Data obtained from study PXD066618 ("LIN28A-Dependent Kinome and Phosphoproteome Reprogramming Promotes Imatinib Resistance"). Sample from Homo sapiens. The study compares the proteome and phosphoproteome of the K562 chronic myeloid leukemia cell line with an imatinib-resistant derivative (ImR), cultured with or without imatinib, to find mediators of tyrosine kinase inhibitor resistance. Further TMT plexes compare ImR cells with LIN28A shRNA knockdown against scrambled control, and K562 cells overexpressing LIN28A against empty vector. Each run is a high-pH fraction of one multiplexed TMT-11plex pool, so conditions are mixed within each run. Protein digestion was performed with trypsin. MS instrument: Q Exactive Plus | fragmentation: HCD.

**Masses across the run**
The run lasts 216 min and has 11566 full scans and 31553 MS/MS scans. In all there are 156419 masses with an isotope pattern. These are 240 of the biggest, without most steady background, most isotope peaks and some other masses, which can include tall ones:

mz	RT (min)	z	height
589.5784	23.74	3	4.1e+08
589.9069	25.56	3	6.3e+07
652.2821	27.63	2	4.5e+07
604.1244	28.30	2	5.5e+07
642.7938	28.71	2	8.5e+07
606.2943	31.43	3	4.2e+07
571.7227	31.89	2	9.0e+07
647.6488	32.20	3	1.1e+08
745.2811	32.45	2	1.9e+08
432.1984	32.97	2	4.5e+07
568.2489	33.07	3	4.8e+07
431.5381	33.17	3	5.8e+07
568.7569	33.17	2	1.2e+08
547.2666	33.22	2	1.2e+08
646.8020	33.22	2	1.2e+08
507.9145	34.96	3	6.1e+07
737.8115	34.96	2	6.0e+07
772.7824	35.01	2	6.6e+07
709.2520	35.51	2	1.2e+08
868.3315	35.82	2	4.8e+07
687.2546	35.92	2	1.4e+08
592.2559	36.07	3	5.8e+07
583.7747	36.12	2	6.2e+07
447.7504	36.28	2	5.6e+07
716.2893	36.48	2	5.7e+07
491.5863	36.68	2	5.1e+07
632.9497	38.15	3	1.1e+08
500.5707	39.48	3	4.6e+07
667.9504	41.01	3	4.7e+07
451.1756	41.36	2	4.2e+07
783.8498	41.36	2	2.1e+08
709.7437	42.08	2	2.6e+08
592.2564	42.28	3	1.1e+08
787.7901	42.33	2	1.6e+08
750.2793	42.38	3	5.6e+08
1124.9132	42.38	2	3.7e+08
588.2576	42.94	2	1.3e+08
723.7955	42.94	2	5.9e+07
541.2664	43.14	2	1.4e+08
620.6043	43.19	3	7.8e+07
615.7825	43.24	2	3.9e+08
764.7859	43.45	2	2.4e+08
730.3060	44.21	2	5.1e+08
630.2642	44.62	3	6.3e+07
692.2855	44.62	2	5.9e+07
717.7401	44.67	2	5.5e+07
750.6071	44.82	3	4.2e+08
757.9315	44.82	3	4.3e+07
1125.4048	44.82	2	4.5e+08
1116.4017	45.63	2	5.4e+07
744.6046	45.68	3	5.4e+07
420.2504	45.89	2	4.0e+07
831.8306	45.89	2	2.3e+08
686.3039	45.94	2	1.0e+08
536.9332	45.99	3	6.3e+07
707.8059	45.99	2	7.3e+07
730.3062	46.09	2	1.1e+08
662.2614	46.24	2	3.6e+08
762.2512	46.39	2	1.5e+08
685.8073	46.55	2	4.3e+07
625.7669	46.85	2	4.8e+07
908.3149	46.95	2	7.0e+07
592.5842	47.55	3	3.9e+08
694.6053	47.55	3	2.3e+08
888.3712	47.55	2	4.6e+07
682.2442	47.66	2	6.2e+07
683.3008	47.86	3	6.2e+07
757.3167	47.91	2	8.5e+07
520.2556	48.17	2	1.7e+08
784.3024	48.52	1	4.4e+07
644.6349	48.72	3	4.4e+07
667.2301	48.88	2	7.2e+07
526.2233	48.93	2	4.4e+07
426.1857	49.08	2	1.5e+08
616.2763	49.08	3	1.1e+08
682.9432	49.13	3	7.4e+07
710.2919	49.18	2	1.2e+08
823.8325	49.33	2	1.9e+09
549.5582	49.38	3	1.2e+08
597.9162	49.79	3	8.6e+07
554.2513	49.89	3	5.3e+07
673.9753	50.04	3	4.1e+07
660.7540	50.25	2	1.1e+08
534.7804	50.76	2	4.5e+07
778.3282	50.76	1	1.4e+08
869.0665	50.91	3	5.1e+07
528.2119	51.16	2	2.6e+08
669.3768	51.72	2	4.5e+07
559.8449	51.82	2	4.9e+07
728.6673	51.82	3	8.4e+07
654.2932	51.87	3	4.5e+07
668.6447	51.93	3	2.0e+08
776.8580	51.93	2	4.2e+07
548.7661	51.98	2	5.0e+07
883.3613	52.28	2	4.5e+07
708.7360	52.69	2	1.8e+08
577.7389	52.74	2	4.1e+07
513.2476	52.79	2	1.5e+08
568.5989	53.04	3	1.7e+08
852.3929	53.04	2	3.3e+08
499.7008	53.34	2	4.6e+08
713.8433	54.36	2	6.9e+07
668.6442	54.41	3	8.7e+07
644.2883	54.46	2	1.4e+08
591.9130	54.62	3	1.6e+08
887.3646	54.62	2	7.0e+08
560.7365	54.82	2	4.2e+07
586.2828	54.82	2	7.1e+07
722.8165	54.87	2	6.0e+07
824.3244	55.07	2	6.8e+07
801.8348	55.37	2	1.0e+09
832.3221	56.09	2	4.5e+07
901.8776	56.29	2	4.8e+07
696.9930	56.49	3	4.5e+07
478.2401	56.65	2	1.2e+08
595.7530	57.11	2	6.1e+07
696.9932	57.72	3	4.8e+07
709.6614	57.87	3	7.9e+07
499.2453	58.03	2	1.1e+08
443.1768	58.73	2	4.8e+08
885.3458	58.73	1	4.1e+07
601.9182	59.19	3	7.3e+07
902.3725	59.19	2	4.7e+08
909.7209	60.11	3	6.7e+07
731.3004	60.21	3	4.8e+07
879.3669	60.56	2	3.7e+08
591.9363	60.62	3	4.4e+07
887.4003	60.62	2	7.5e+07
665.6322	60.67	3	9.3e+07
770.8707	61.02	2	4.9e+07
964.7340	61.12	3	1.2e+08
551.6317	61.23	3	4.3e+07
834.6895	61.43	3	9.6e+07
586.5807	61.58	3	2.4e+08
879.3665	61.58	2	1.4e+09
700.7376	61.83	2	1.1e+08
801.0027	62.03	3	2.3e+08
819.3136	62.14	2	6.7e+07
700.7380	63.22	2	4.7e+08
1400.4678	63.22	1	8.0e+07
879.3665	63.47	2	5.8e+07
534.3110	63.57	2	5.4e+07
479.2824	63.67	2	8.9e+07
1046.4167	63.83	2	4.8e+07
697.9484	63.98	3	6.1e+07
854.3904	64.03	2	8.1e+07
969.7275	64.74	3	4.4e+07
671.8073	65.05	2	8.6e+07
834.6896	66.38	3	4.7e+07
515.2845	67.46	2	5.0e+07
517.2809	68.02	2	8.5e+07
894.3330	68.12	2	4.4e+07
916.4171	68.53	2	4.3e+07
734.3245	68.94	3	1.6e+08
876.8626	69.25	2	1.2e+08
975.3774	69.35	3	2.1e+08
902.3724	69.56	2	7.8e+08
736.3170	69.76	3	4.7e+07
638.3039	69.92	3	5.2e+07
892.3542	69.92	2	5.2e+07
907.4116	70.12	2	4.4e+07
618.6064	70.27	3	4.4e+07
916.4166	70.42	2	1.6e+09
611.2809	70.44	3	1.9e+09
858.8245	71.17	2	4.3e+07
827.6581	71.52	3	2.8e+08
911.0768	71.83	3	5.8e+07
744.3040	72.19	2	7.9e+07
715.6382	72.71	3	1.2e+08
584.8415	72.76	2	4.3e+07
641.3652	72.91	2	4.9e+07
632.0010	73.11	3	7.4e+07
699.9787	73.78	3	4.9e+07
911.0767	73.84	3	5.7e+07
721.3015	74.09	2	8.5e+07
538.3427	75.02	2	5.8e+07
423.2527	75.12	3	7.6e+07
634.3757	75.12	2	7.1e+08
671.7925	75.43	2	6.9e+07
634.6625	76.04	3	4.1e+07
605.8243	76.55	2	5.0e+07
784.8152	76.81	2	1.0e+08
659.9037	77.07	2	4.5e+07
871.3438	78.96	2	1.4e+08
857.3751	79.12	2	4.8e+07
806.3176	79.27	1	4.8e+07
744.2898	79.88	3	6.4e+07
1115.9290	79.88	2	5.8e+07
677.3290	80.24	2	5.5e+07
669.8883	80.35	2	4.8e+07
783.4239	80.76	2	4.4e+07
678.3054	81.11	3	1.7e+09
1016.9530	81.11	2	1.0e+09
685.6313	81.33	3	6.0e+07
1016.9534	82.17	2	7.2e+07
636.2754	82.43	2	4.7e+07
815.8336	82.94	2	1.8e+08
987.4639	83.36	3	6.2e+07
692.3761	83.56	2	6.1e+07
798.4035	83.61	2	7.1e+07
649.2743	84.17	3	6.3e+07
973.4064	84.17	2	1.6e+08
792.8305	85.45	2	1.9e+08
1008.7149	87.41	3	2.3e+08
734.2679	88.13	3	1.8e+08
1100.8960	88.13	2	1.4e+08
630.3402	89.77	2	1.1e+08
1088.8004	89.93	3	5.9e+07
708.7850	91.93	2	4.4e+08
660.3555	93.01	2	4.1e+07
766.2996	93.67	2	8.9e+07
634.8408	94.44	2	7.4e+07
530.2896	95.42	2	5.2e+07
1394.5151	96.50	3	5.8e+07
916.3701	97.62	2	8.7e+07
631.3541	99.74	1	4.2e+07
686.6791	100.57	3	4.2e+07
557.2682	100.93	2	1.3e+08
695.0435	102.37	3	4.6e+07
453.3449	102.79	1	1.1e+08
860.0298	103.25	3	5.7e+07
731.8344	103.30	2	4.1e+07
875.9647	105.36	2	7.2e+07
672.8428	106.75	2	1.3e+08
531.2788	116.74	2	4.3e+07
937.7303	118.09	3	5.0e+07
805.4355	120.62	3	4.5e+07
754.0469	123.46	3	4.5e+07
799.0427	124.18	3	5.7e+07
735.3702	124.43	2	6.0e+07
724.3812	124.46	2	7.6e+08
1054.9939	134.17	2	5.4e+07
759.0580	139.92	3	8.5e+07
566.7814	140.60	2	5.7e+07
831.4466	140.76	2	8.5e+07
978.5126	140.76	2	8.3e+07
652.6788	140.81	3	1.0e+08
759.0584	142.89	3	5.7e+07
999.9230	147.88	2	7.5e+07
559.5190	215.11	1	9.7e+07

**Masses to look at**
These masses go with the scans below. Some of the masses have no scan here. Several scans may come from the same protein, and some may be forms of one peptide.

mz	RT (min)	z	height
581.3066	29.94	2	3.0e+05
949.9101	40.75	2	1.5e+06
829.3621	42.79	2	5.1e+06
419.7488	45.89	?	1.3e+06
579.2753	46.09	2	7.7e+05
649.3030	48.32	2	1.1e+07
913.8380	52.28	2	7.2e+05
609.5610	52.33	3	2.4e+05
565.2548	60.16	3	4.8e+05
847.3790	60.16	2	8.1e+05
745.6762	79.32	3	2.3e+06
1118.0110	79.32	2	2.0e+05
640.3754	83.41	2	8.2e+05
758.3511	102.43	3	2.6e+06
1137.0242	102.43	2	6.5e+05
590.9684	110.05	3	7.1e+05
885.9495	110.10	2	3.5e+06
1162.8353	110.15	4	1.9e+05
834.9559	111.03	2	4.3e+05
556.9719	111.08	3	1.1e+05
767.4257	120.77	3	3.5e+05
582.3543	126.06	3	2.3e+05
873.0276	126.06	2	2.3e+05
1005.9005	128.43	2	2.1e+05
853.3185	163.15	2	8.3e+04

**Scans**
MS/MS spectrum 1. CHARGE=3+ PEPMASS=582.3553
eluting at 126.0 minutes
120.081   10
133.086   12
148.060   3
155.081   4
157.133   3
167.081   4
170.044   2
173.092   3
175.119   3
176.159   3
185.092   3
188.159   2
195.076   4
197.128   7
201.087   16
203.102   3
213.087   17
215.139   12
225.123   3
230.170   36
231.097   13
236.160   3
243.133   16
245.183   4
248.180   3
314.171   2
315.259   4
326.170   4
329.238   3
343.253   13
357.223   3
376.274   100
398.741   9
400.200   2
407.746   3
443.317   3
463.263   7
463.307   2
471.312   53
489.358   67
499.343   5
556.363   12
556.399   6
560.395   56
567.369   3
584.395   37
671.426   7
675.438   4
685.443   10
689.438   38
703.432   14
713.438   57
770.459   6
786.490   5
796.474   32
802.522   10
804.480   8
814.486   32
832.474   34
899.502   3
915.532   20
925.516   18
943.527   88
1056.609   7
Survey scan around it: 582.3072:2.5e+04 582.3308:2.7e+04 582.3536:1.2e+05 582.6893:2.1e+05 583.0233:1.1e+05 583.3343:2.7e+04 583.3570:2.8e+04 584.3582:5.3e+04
Suggested sequence: [TMT6plex]-LQLETEIEALK[TMT6plex], almost certain
From: Keratin, type I cytoskeletal 18 (KRT18, P05783) (or a close relative)
Peak assignments: 173.09: int. EA-CO, 201.09: int. EA, 203.10: int. ET-CO, 213.09: int. ET-H2O, 215.14: int. LE-CO, 225.12: int. LE-H2O, 230.17: tag ion, 231.10: int. ET, 243.13: int. LE, 245.18: y2^2, 314.17: int. IEA, 315.26: a1, 343.25: b1, 376.27: y1, 443.32: a2, 471.31: b2, 489.36: y2, 556.40: a3, 560.40: y3, 567.37: b3-NH3, 584.40: b3, 671.43: y4-H2O, 685.44: a4, 689.44: y4, 713.44: b4, 786.49: a5, 796.47: b5-H2O, 802.52: y5, 814.49: b5, 915.53: a6, 925.52: b6-H2O, 943.53: b6, 1056.61: b7

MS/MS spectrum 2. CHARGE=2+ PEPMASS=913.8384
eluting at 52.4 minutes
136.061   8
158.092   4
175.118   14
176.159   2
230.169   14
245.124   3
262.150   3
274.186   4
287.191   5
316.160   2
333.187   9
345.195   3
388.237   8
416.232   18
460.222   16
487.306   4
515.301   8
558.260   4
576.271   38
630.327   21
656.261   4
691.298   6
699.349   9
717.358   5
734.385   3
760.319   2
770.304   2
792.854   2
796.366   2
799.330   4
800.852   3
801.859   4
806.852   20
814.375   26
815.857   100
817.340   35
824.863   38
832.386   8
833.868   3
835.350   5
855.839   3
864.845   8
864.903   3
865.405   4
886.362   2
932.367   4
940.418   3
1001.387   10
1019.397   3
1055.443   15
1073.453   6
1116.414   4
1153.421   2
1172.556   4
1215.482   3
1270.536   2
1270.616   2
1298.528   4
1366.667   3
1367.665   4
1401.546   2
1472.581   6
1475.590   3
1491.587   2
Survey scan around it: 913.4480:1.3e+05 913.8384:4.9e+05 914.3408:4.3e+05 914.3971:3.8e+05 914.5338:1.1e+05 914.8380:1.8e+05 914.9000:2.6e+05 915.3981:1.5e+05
Suggested sequence: [TMT6plex]-GEVDS[Phospho]N[Deamidated]GS[Phospho]DGGEASR, highly likely
From: Lysine-specific demethylase 3B (KDM3B, Q7LBC6)
Peak assignments: 158.09: y1-NH3, 175.12: y1, 230.17: tag ion, 245.12: y2-NH3, 262.15: y2, 287.19: b1, 316.16: y3-NH3, 333.19: y3, 388.24: a2, 416.23: b2, 487.31: a3, 515.30: b3, 558.26: y6-H2O, 576.27: y6, 630.33: b4, 691.30: y7, 699.35: b5-H3PO4, 760.32: y8-H3PO4, 814.38: b6-H3PO4, 817.34: y9-H3PO4, 864.85: precursor-H3PO4^2, 932.37: y10-H3PO4, 1153.42: b9-H3PO4

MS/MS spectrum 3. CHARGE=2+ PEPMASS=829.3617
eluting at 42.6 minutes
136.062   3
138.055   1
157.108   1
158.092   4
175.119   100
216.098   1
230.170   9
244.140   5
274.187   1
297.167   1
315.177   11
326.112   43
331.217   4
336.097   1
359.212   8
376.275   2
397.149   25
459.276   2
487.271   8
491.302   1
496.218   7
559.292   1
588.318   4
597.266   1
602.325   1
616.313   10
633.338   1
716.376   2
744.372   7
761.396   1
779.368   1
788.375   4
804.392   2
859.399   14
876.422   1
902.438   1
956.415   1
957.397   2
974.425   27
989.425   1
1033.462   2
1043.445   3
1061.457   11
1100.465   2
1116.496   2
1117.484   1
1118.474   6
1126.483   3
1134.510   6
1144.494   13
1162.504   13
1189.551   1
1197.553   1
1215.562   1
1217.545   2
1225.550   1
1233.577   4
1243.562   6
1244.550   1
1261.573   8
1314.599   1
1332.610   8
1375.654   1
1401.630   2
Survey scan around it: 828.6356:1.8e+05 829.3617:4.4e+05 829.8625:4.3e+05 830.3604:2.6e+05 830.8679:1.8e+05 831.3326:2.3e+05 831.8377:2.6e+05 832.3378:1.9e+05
Suggested sequence: [TMT6plex]-EQEQDDSTVAC[Trioxidation]R, highly likely
From: Lysine-specific demethylase 3B (KDM3B, Q7LBC6)
Peak assignments: 157.11: y1-H2O, 158.09: y1-NH3, 175.12: y1, 230.17: tag ion, 326.11: y2, 331.22: a1, 359.21: b1, 397.15: y3, 459.28: a2, 487.27: b2, 496.22: y4, 588.32: a3, 597.27: y5, 616.31: b3, 716.38: a4, 744.37: b4, 859.40: b5, 956.42: b6-H2O, 957.40: b6-NH3, 974.43: b6, 1033.46: a7, 1043.45: b7-H2O, 1061.46: b7, 1134.51: a8, 1144.49: b8-H2O, 1162.50: b8, 1233.58: a9, 1243.56: b9-H2O, 1244.55: b9-NH3, 1261.57: b9, 1314.60: b10-H2O, 1332.61: b10

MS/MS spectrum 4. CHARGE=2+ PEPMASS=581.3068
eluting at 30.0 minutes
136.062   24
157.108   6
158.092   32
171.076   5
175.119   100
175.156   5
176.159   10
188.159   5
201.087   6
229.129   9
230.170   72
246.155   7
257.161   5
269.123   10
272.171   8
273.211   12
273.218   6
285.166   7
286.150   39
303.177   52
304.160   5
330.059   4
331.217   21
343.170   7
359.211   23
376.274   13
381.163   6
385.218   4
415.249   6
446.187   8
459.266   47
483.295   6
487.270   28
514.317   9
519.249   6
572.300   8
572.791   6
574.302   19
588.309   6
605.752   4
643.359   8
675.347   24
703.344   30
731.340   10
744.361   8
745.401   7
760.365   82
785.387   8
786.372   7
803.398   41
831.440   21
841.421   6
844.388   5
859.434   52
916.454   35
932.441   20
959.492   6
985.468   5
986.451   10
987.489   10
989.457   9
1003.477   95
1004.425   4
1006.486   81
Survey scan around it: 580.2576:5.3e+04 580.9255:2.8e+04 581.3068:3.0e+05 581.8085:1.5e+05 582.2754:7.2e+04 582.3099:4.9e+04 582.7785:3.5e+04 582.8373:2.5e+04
Suggested sequence: [TMT6plex]-EQSEGVGAR, almost certain
From: Pirin (PIR, O00625)
Peak assignments: 157.11: y1-H2O, 158.09: y1-NH3, 175.12: y1, 229.13: y2-NH3, 230.17: tag ion, 246.16: y2, 285.17: y3-H2O, 286.15: y3-NH3, 303.18: y3, 331.22: a1, 359.21: b1, 385.22: y4-NH3, 459.27: y5, 487.27: b2, 572.30: precursor-H2O^2, 572.79: precursor-NH3^2, 574.30: b3, 588.31: y6, 675.35: y7, 703.34: b4, 760.37: b5, 785.39: y8-H2O, 786.37: y8-NH3, 803.40: y8, 831.44: a6, 841.42: b6-H2O, 859.43: b6, 916.45: b7, 959.49: a8, 987.49: b8

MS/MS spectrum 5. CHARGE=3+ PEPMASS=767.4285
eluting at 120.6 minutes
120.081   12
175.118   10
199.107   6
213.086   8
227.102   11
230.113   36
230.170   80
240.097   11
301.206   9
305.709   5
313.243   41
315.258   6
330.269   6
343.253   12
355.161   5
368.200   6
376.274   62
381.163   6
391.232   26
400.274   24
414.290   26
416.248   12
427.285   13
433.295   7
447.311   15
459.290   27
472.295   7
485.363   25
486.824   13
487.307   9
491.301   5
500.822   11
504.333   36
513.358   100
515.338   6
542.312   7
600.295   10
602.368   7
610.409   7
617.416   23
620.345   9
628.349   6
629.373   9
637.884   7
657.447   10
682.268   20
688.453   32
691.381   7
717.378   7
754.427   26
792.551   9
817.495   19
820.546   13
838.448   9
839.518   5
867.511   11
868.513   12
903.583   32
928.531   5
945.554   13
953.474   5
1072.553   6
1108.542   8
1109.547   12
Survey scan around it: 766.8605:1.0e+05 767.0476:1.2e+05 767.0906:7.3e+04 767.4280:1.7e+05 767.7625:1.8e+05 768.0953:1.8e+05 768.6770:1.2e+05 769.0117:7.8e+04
Suggested sequence: [TMT6plex]-LGLPPLT[Phospho]PEQQEALQK[TMT6plex], almost certain
From: Poly(U)-binding-splicing factor PUF60 (PUF60, Q9UHX1)
Peak assignments: 199.11: int. PE-CO, 227.10: int. PE, 230.17: tag ion, 315.26: a1, 343.25: b1, 355.16: int. PEQ, 376.27: y1, 400.27: b2, 485.36: a3, 487.31: y2-NH3, 504.33: y2, 513.36: b3, 610.41: b4, 617.42: y3, 688.45: y4, 792.55: a6, 817.50: y5, 820.55: b6, 903.58: b7-H3PO4, 928.53: y6-NH3, 945.55: y6

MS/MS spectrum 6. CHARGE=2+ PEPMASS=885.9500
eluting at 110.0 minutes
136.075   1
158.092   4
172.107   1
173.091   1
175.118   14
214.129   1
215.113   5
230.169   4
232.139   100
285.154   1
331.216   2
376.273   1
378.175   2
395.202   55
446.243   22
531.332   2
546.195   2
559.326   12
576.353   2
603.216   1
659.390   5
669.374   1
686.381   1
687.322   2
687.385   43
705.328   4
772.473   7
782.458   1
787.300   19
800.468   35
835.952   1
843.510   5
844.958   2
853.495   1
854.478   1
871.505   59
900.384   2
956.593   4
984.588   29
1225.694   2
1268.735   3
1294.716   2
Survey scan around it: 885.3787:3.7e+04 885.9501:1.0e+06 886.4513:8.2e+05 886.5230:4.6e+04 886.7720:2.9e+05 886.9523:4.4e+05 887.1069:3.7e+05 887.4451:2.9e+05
Suggested sequence: [TMT6plex]-TDIQIALPSGC[Trioxidation]YGR, highly likely
From: Deoxyuridine 5'-triphosphate nucleotidohydrolase, mitochondrial (DUT, P33316)
Peak assignments: 136.08: imm Y, 158.09: y1-NH3, 175.12: y1, 214.13: y2-H2O, 215.11: y2-NH3, 230.17: tag ion, 232.14: y2, 331.22: b1, 378.18: y3-NH3, 395.20: y3, 446.24: b2, 531.33: a3, 546.20: y4, 559.33: b3, 603.22: y5, 659.39: a4, 669.37: b4-H2O, 687.39: b4, 772.47: a5, 782.46: b5-H2O, 787.30: y7, 800.47: b5, 843.51: a6, 853.50: b6-H2O, 854.48: b6-NH3, 871.51: b6, 900.38: y8, 956.59: a7, 984.59: b7, 1225.69: b10

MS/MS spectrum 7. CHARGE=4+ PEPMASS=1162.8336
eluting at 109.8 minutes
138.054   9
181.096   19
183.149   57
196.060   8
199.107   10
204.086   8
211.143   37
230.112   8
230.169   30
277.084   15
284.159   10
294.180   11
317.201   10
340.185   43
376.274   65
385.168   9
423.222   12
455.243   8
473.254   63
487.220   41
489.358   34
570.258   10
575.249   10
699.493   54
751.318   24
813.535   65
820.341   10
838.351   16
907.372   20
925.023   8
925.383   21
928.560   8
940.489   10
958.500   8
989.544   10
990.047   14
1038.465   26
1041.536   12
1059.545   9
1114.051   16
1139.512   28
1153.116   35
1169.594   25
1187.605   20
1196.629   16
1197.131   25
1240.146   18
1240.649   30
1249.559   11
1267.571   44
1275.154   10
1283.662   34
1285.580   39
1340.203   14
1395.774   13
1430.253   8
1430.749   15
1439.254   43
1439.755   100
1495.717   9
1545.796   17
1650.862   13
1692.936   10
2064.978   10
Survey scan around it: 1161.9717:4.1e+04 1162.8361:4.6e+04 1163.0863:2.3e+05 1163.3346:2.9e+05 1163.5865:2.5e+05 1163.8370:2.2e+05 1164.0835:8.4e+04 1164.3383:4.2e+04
Suggested sequence: [TMT6plex]-SSS[Phospho]PTSSLTQPIEM[Oxidation]PTLSSSPTEERPTVGPGQQDNPLLK[TMT6plex], more likely than not; [TMT6plex]-SS[Phospho]SPTSSLTQPIEM[Oxidation]PTLSSSPTEERPTVGPGQQDNPLLK[TMT6plex], less likely
From: Lysine-specific demethylase 3B (KDM3B, Q7LBC6)
Peak assignments (best match): 181.10: int. PT-H2O, 183.15: int. PI-CO, 199.11: int. PT, 211.14: int. PI, 230.11: int. TQ, 230.17: tag ion, 277.08: int. EM[Oxidation], 317.20: b1, 340.19: int. PIE, 376.27: y1, 473.25: b3-H3PO4, 487.22: int. PIEM[Oxidation], 489.36: y2, 699.49: y4, 751.32: b5-H2O, 813.54: y5, 838.35: b6-H2O, 925.02: y15^2, 925.38: b7-H2O, 928.56: y6, 958.50: b8-H3PO4, 989.54: y16^2, 990.05: y16^2+i, 1038.47: b8-H2O, 1059.55: b9-H3PO4, 1139.51: b9-H2O, 1153.12: y19^2, 1187.61: b10-H3PO4, 1196.63: y20^2, 1197.13: y20^2+i, 1240.15: y21^2, 1240.65: y21^2+i, 1267.57: b10-H2O, 1275.15: y22-NH3^2, 1283.66: y22^2, 1285.58: b10, 1340.20: y23^2, 1395.77: y11, 1430.25: y25-H2O^2, 1430.75: y25-NH3^2, 1439.25: y25^2, 1439.76: y25^2+i, 1495.72: b12, 1692.94: y14, 2064.98: b17-H2O

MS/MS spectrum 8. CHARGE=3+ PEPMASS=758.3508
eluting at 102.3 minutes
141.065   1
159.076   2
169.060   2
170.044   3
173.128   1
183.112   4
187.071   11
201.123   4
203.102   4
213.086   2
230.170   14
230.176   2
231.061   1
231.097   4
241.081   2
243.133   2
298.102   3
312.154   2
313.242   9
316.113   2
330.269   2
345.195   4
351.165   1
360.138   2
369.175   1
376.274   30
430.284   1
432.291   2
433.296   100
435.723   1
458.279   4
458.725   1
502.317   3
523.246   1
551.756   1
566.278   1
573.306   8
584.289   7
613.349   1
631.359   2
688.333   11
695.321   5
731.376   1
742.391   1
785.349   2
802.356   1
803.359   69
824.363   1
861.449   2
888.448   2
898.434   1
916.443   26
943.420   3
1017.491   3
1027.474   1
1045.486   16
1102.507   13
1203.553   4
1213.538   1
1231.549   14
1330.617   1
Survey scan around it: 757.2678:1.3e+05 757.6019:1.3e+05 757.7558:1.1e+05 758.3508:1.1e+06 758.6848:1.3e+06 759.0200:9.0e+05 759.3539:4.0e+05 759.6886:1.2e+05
Suggested sequence: [TMT6plex]-DIDDDLEGEVTEEC[Trioxidation]GK[TMT6plex], highly likely
From: Poly(U)-binding-splicing factor PUF60 (PUF60, Q9UHX1)
Peak assignments: 159.08: int. EG-CO, 169.06: int. EG-H2O, 173.13: int. VT-CO, 183.11: int. VT-H2O, 187.07: int. EG, 201.12: int. VT, 203.10: int. TE-CO, 213.09: int. TE-H2O, 230.17: tag ion, 231.06: int. DD, 231.10: int. TE, 243.13: int. LE, 298.10: int. EGE-H2O, 316.11: int. EGE, 345.20: b1, 360.14: int. TEE, 376.27: y1, 430.28: a2, 433.30: y2, 458.28: b2, 566.28: y3-H2O, 573.31: b3, 584.29: y3, 688.33: b4, 695.32: y4-H2O, 785.35: b5-H2O, 803.36: b5, 824.36: y5-H2O, 888.45: a6, 898.43: b6-H2O, 916.44: b6, 943.42: y6, 1017.49: a7, 1027.47: b7-H2O, 1045.49: b7, 1102.51: b8, 1203.55: a9, 1213.54: b9-H2O, 1231.55: b9, 1330.62: b10

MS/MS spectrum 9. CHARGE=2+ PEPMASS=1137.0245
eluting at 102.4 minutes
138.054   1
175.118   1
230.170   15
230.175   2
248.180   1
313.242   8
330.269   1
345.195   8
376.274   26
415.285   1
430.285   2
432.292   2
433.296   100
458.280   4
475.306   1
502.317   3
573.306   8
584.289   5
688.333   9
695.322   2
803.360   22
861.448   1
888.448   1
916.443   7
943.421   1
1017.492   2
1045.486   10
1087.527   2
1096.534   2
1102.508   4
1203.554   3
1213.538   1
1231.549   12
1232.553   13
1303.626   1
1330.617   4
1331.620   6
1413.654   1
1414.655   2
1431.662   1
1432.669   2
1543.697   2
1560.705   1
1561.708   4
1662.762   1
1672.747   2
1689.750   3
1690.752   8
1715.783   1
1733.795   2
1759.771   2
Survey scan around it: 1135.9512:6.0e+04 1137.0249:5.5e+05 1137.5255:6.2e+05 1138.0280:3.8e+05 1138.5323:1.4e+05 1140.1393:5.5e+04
Same neutral mass as scan 8, in a different charge state and at about the same time. Shared peaks include scan 8's b7, b8, b9, b10, y1, y2, y3 and y6.
Suggested sequence: [TMT6plex]-DIDDDLEGEVTEEC[Trioxidation]GK[TMT6plex], highly likely
From: Poly(U)-binding-splicing factor PUF60 (PUF60, Q9UHX1)
Peak assignments: 230.17: tag ion, 345.20: b1, 376.27: y1, 415.29: y2-H2O, 430.29: a2, 433.30: y2, 458.28: b2, 573.31: b3, 584.29: y3, 688.33: b4, 695.32: y4-H2O, 803.36: b5, 888.45: a6, 916.44: b6, 943.42: y6, 1017.49: a7, 1045.49: b7, 1102.51: b8, 1203.55: a9, 1213.54: b9-H2O, 1231.55: b9, 1232.55: b9+i, 1330.62: b10, 1331.62: b10+i, 1413.65: b11-H2O, 1414.66: b11-H2O+i, 1431.66: b11, 1432.67: b11+i, 1560.71: b12, 1689.75: b13

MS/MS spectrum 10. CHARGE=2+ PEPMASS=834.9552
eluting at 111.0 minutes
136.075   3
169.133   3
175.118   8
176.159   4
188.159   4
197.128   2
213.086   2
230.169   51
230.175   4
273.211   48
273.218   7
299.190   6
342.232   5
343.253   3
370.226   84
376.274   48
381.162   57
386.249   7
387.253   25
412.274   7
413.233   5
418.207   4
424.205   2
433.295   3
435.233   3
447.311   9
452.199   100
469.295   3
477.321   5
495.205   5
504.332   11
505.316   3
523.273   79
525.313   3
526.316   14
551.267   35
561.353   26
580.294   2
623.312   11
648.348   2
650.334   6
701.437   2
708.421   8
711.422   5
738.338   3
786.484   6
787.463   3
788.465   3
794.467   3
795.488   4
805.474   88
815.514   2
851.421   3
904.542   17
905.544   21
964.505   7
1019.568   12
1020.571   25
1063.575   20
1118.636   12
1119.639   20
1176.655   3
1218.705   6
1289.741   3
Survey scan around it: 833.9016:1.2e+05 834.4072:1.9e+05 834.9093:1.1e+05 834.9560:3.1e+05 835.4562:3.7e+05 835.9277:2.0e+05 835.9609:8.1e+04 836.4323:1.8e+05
Suggested sequence: [TMT6plex]-C[Trioxidation]AVVDVPFGGAK[TMT6plex], highly likely
From: Glutamate dehydrogenase 1, mitochondrial (GLUD1, P00367) (or a close relative)
Peak assignments: 169.13: int. VP-CO, 197.13: int. VP, 230.17: tag ion, 376.27: y1, 381.16: b1, 424.21: a2, 447.31: y2, 452.20: b2, 504.33: y3, 523.27: a3, 551.27: b3, 561.35: y4, 650.33: b4, 708.42: y5, 805.47: y6, 904.54: y7, 1019.57: y8, 1118.64: y9

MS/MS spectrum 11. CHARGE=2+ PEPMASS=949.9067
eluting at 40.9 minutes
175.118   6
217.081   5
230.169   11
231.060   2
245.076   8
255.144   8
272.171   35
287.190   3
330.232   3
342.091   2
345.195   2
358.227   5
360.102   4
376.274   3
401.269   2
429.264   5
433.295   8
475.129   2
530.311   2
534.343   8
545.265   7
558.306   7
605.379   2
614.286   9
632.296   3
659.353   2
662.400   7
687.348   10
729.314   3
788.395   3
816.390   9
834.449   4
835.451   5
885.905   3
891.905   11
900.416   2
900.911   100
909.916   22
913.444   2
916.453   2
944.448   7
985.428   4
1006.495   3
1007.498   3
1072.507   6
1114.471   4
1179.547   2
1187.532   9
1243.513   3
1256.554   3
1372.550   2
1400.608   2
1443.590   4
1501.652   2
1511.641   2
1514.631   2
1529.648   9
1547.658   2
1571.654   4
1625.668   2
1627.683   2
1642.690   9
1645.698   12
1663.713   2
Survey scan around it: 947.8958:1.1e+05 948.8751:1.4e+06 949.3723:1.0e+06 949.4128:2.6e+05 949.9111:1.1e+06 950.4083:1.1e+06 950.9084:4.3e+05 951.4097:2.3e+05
Suggested sequence: [TMT6plex]-GAAEEEQQDS[Phospho]GSEPR, highly likely
From: Probable ATP-dependent RNA helicase DDX41 (DDX41, Q9UJV9)
Peak assignments: 175.12: y1, 217.08: int. SE, 230.17: tag ion, 255.14: y2-NH3, 272.17: y2, 287.19: b1, 330.23: a2, 358.23: b2, 401.27: a3, 429.26: b3, 530.31: a4, 545.27: y5, 558.31: b4, 614.29: y6-H3PO4, 659.35: a5, 687.35: b5, 729.31: y7-H3PO4, 788.40: a6, 816.39: b6, 900.91: precursor-H3PO4^2, 916.45: a7, 944.45: b7, 985.43: y9-H3PO4, 1072.51: b8, 1114.47: y10-H3PO4, 1187.53: b9, 1243.51: y11-H3PO4, 1256.55: b10-H3PO4, 1372.55: y12-H3PO4, 1400.61: b12-H3PO4, 1443.59: y13-H3PO4, 1514.63: y14-H3PO4, 1529.65: b13-H3PO4

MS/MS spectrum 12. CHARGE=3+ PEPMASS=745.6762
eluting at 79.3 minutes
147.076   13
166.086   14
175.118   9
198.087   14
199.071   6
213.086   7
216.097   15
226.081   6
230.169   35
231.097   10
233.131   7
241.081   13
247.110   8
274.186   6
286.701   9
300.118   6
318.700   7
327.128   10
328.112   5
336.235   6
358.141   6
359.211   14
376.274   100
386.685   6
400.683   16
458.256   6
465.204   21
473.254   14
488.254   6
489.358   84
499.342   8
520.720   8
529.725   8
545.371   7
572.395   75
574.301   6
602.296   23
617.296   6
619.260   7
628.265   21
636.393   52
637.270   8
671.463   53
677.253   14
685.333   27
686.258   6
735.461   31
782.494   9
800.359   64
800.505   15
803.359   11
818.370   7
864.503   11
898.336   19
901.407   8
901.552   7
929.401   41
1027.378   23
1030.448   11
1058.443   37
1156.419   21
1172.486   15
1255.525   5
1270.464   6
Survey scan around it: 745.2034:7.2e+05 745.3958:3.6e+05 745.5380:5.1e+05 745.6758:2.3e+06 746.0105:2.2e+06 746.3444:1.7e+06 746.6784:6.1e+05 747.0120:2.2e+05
Suggested sequence: [TMT6plex]-ENET[Phospho]DEENTEVM[Oxidation]IK[TMT6plex], almost certain
From: Regulator of nonsense transcripts 2 (UPF2, Q9HAU5)
Peak assignments: 198.09: int. NT-H2O, 213.09: int. TE-H2O, 216.10: int. NT, 230.17: tag ion, 231.10: int. TE, 247.11: int. VM[Oxidation], 286.70: y3-CH4SO^2, 318.70: y3^2, 359.21: b1, 376.27: y1, 473.25: b2, 489.36: y2, 572.40: y3-CH4SO, 574.30: a3, 602.30: b3, 636.39: y3, 671.46: y4-CH4SO, 685.33: b4-H3PO4, 735.46: y4, 800.36: b5-H3PO4, 800.51: y5-CH4SO, 864.50: y5, 898.34: b5, 901.55: y6-CH4SO, 929.40: b6-H3PO4, 1027.38: b6, 1058.44: b7-H3PO4, 1156.42: b7, 1172.49: b8-H3PO4, 1270.46: b8

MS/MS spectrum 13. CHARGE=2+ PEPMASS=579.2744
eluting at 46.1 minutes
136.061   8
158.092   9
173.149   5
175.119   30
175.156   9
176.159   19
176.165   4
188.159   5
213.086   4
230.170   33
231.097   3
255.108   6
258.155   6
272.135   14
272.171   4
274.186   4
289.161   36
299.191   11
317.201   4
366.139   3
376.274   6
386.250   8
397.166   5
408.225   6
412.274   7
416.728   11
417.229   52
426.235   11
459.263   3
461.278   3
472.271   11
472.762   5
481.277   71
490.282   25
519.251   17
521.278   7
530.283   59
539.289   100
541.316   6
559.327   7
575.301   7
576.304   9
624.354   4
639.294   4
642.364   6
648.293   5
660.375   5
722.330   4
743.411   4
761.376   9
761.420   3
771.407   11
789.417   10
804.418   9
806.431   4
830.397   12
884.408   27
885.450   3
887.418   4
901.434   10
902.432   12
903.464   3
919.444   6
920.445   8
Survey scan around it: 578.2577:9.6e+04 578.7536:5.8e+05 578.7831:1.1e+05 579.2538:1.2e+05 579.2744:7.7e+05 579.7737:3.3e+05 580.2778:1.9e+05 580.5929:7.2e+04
Suggested sequence: [TMT6plex]-S[Phospho]LETENR, almost certain
From: Keratin, type I cytoskeletal 18 (KRT18, P05783) (or a close relative)
Peak assignments: 158.09: y1-NH3, 175.12: y1, 230.17: tag ion, 272.14: y2-NH3, 289.16: y2, 397.17: b1, 412.27: b2-H3PO4, 519.25: y4, 530.28: precursor-H3PO4^2, 541.32: b3-H3PO4, 639.29: b3, 642.36: b4-H3PO4, 648.29: y5, 722.33: b4-H2O, 761.38: y6, 771.41: b5-H3PO4, 885.45: b6-H3PO4

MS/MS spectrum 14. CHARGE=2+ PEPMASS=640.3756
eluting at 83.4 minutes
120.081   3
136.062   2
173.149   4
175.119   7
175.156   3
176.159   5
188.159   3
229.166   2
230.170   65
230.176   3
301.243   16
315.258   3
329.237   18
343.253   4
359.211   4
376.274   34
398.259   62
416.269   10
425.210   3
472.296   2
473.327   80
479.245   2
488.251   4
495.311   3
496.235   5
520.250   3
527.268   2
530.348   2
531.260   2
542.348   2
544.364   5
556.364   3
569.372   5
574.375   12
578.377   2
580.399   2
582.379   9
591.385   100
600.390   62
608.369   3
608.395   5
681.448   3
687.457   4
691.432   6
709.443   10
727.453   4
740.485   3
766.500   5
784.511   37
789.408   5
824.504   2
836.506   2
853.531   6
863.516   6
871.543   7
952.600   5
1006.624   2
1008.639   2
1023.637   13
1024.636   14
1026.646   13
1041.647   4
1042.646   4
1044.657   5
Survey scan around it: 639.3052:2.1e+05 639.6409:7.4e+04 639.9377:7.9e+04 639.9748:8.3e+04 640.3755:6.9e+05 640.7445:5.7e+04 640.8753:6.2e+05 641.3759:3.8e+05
Suggested sequence: [TMT6plex]-VS[Phospho]PLTPK[TMT6plex], almost certain
From: Lysine-specific demethylase 3B (KDM3B, Q7LBC6)
Peak assignments: 230.17: tag ion, 301.24: a1, 329.24: b1, 376.27: y1, 398.26: b2-H3PO4, 473.33: y2, 495.31: b3-H3PO4, 496.24: b2, 556.36: y3-H2O, 574.38: y3, 591.39: precursor-H3PO4^2, 608.40: b4-H3PO4, 687.46: y4, 709.44: b5-H3PO4, 766.50: y5-H2O, 784.51: y5, 789.41: b5-H2O, 853.53: y6-H3PO4

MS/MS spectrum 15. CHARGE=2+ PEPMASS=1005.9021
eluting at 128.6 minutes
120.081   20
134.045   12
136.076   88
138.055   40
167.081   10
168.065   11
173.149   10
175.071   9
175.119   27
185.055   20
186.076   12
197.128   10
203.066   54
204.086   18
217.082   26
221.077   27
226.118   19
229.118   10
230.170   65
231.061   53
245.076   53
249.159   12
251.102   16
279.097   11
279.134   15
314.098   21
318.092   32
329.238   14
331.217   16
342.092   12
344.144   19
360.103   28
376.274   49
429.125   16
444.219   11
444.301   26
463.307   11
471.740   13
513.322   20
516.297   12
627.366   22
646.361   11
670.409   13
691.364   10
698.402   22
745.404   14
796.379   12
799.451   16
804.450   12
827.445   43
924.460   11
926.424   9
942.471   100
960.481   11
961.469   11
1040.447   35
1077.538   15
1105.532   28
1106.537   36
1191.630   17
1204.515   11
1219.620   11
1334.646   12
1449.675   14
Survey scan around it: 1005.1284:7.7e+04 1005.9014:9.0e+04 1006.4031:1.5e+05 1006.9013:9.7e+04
Suggested sequence: [TMT6plex]-TLS[Phospho]NAEDYLDDEDSD, almost certain
From: Osteoclast-stimulating factor 1 (OSTF1, Q92882)
Peak assignments: 134.05: y1, 136.08: imm Y, 203.07: y2-H2O, 221.08: y2, 230.17: tag ion, 318.09: y3-H2O, 331.22: b1, 342.09: int. DDE-H2O, 344.14: int. LDD, 360.10: int. DDE, 444.30: b2, 513.32: b3-H3PO4, 627.37: b4-H3PO4, 698.40: b5-H3PO4, 796.38: b5, 827.45: b6-H3PO4, 942.47: b7-H3PO4, 1040.45: b7, 1105.53: b8-H3PO4, 1106.54: b8-H3PO4+i

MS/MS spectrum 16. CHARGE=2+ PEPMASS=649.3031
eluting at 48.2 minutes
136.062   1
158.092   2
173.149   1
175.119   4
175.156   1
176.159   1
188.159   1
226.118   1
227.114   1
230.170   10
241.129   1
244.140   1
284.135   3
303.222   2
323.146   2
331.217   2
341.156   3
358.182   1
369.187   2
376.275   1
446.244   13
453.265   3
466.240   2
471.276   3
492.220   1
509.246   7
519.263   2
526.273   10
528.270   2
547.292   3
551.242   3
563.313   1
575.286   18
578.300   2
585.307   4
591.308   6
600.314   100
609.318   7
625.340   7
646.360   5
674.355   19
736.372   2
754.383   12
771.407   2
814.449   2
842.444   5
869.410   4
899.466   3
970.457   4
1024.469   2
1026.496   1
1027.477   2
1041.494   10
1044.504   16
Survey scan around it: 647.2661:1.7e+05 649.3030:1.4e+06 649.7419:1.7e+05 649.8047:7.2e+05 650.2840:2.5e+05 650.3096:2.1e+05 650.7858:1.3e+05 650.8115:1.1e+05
Suggested sequence: [TMT6plex]-TDEVPAGGS[Phospho]R, almost certain
From: Probable ATP-dependent RNA helicase DDX41 (DDX41, Q9UJV9)
Peak assignments: 158.09: y1-NH3, 175.12: y1, 226.12: int. PAG, 230.17: tag ion, 244.14: y2-H3PO4, 303.22: a1, 331.22: b1, 358.18: y4-H3PO4, 446.24: b2, 526.27: y6-H3PO4, 547.29: a3, 575.29: b3, 600.31: precursor-H3PO4^2, 625.34: y7-H3PO4, 646.36: a4, 674.36: b4, 754.38: y8-H3PO4, 771.41: b5, 814.45: a6, 842.44: b6, 869.41: y9-H3PO4, 899.47: b7

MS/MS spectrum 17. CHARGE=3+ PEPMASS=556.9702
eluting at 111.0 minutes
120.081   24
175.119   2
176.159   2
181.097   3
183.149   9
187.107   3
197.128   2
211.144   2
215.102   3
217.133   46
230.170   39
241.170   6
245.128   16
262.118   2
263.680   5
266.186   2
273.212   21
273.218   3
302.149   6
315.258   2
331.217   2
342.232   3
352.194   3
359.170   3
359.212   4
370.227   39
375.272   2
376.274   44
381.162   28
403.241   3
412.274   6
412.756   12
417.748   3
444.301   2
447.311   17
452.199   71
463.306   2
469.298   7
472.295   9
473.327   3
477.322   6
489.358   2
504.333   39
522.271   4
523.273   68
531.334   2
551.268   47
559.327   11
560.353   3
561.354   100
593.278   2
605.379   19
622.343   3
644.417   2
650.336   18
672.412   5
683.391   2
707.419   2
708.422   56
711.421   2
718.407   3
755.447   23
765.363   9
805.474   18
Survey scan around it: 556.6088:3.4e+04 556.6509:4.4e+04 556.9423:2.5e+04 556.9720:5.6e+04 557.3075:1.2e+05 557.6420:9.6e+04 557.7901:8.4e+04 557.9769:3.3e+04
Same neutral mass as scan 10, in a different charge state and at about the same time. Recurring here: that scan's b3, b4, y1, y2, y3, y4, y5 and y6.
Suggested sequence: [TMT6plex]-C[Trioxidation]AVVDVPFGGAK[TMT6plex], highly likely
From: Glutamate dehydrogenase 1, mitochondrial (GLUD1, P00367) (or a close relative)
Peak assignments: 120.08: imm F, 187.11: int. VD-CO, 197.13: int. VP, 215.10: int. VD, 217.13: int. PF-CO, 230.17: tag ion, 245.13: int. PF, 262.12: int. FGG, 302.15: int. PFG, 359.17: int. PFGG, 376.27: y1, 381.16: b1, 403.24: y6^2, 447.31: y2, 452.20: b2, 504.33: y3, 523.27: a3, 551.27: b3, 561.35: y4, 622.34: a4, 650.34: b4, 708.42: y5, 765.36: b5, 805.47: y6

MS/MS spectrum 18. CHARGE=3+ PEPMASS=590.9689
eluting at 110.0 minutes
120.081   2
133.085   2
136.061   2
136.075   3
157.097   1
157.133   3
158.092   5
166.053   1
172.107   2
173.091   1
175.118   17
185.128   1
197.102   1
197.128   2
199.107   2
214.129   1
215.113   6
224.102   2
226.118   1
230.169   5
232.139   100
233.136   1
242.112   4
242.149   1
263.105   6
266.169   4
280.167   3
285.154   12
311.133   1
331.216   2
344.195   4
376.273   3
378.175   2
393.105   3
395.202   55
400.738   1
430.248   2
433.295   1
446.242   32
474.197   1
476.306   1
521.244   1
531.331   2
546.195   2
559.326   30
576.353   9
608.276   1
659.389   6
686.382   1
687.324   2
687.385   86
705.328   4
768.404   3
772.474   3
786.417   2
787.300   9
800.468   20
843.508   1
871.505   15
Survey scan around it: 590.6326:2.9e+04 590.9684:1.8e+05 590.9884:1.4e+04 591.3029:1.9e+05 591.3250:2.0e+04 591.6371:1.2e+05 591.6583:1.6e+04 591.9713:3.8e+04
Same neutral mass as scan 6, in a different charge state and at about the same time. The peaks in common include that scan's b4, b5, b6, y1, y2, y3, y4 and y7.
Suggested sequence: [TMT6plex]-TDIQIALPSGC[Trioxidation]YGR, highly likely
From: Deoxyuridine 5'-triphosphate nucleotidohydrolase, mitochondrial (DUT, P33316)
Peak assignments: 136.08: imm Y, 157.13: int. IA-CO, 158.09: y1-NH3, 175.12: y1, 185.13: int. IA, 214.13: y2-H2O, 215.11: y2-NH3, 224.10: int. PSG-H2O, 230.17: tag ion, 232.14: y2, 242.11: int. PSG, 242.15: int. IQ, 331.22: b1, 378.18: y3-NH3, 393.11: int. PSGC[Trioxidation], 395.20: y3, 446.24: b2, 531.33: a3, 546.20: y4, 559.33: b3, 659.39: a4, 687.39: b4, 772.47: a5, 787.30: y7, 800.47: b5, 843.51: a6, 871.51: b6

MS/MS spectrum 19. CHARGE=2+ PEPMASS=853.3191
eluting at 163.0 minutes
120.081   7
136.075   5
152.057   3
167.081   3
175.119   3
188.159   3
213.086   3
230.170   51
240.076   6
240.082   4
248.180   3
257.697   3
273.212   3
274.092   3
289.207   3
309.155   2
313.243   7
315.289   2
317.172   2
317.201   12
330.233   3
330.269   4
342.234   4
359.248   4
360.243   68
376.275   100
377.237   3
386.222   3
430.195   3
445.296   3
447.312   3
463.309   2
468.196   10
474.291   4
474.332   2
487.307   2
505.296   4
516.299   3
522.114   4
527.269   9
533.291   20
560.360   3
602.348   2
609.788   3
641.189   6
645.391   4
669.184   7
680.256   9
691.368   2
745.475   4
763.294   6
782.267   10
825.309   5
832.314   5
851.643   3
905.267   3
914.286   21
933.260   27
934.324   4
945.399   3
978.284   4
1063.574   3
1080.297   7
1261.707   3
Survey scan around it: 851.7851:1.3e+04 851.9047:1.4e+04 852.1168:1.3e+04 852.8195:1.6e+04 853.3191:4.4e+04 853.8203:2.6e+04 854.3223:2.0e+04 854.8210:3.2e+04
Suggested sequence: unassigned

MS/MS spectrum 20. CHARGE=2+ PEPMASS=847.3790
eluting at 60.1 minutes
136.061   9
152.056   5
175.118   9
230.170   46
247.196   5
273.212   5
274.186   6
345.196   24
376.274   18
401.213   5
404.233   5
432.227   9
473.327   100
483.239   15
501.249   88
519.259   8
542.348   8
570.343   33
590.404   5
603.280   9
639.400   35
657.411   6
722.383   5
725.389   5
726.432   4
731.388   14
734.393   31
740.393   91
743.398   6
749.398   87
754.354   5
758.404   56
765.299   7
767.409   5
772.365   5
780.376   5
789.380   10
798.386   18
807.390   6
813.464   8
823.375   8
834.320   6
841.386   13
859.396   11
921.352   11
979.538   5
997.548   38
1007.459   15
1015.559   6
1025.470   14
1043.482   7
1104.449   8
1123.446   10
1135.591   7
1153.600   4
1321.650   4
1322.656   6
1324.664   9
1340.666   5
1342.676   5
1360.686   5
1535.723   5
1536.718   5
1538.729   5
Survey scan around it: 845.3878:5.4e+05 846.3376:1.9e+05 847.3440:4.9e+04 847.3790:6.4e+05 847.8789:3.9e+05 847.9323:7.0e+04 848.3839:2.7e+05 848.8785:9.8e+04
Suggested sequence: [TMT6plex]-DSS[Phospho]PSSSPS[Phospho]PK[TMT6plex], highly likely; [TMT6plex]-DSS[Phospho]PSSS[Phospho]PSPK[TMT6plex], less likely; [TMT6plex]-DSSPS[Phospho]SSPS[Phospho]PK[TMT6plex], less likely
From: Rab11 family-interacting protein 1 (RAB11FIP1, Q6WKZ4)
Peak assignments (best match): 230.17: tag ion, 345.20: b1, 376.27: y1, 404.23: a2, 432.23: b2, 473.33: y2, 501.25: b3-H3PO4, 542.35: y3-H3PO4, 639.40: y4-H3PO4, 726.43: y5-H3PO4, 765.30: b5-H2O, 772.37: b6-H3PO4, 798.39: precursor-H3PO4^2, 807.39: y5-NH3, 813.46: y6-H3PO4, 859.40: b7-H3PO4, 997.55: y8-H3PO4, 1123.45: b9-H3PO4

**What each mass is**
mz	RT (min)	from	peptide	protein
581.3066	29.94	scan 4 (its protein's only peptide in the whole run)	[TMT6plex]-EQSEGVGAR	PIR (rests on one peptide)
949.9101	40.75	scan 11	[TMT6plex]-GAAEEEQQDS[Phospho]GSEPR	DDX41
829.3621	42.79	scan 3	[TMT6plex]-EQEQDDSTVAC[Trioxidation]R	KDM3B
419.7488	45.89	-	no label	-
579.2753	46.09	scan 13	[TMT6plex]-S[Phospho]LETENR	KRT18 (or a close relative)
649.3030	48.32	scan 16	[TMT6plex]-TDEVPAGGS[Phospho]R	DDX41
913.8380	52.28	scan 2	[TMT6plex]-GEVDS[Phospho]N[Deamidated]GS[Phospho]DGGEASR	KDM3B
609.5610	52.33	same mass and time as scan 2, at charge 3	[TMT6plex]-GEVDS[Phospho]N[Deamidated]GS[Phospho]DGGEASR	KDM3B
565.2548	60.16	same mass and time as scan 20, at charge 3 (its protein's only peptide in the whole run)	[TMT6plex]-DSS[Phospho]PSSSPS[Phospho]PK[TMT6plex] (site uncertain)	RAB11FIP1 (rests on one peptide)
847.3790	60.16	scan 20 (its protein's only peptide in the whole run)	[TMT6plex]-DSS[Phospho]PSSSPS[Phospho]PK[TMT6plex] (site uncertain)	RAB11FIP1 (rests on one peptide)
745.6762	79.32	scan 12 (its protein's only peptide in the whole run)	[TMT6plex]-ENET[Phospho]DEENTEVM[Oxidation]IK[TMT6plex]	UPF2 (rests on one peptide)
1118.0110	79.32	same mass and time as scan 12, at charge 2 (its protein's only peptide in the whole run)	[TMT6plex]-ENET[Phospho]DEENTEVM[Oxidation]IK[TMT6plex]	UPF2 (rests on one peptide)
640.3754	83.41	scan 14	[TMT6plex]-VS[Phospho]PLTPK[TMT6plex]	KDM3B
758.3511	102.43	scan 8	[TMT6plex]-DIDDDLEGEVTEEC[Trioxidation]GK[TMT6plex]	PUF60
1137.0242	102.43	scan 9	[TMT6plex]-DIDDDLEGEVTEEC[Trioxidation]GK[TMT6plex]	PUF60
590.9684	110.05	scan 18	[TMT6plex]-TDIQIALPSGC[Trioxidation]YGR	DUT
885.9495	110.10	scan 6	[TMT6plex]-TDIQIALPSGC[Trioxidation]YGR	DUT
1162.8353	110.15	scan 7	[TMT6plex]-SSS[Phospho]PTSSLTQPIEM[Oxidation]PTLSSSPTEERPTVGPGQQDNPLLK[TMT6plex] (site uncertain)	KDM3B
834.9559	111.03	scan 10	[TMT6plex]-C[Trioxidation]AVVDVPFGGAK[TMT6plex]	GLUD1 (or a close relative)
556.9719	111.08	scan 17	[TMT6plex]-C[Trioxidation]AVVDVPFGGAK[TMT6plex]	GLUD1 (or a close relative)
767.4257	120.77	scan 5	[TMT6plex]-LGLPPLT[Phospho]PEQQEALQK[TMT6plex]	PUF60
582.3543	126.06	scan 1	[TMT6plex]-LQLETEIEALK[TMT6plex]	KRT18 (or a close relative)
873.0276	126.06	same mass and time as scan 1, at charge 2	[TMT6plex]-LQLETEIEALK[TMT6plex]	KRT18 (or a close relative)
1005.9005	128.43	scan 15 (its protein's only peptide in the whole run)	[TMT6plex]-TLS[Phospho]NAEDYLDDEDSD	OSTF1 (rests on one peptide)
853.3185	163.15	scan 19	no label	-

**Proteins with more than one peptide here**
- Scans 1 and 13: 2 peptides of Keratin, type I cytoskeletal 18 (KRT18, P05783). These scans cover residues 100-106 and 197-207 of its 430 residues.
- Scans 2, 3, 7 and 14: 4 peptides of Lysine-specific demethylase 3B (KDM3B, Q7LBC6). These scans cover residues 307-321, 725-763, 927-938 and 1266-1272 of its 1761 residues.
- Scans 5, 8 and 9: 2 peptides of Poly(U)-binding-splicing factor PUF60 (PUF60, Q9UHX1). These scans cover residues 54-69 and 474-489 of its 559 residues.
- Scans 11 and 16: 2 peptides of Probable ATP-dependent RNA helicase DDX41 (DDX41, Q9UJV9). These scans cover residues 13-22 and 57-71 of its 622 residues.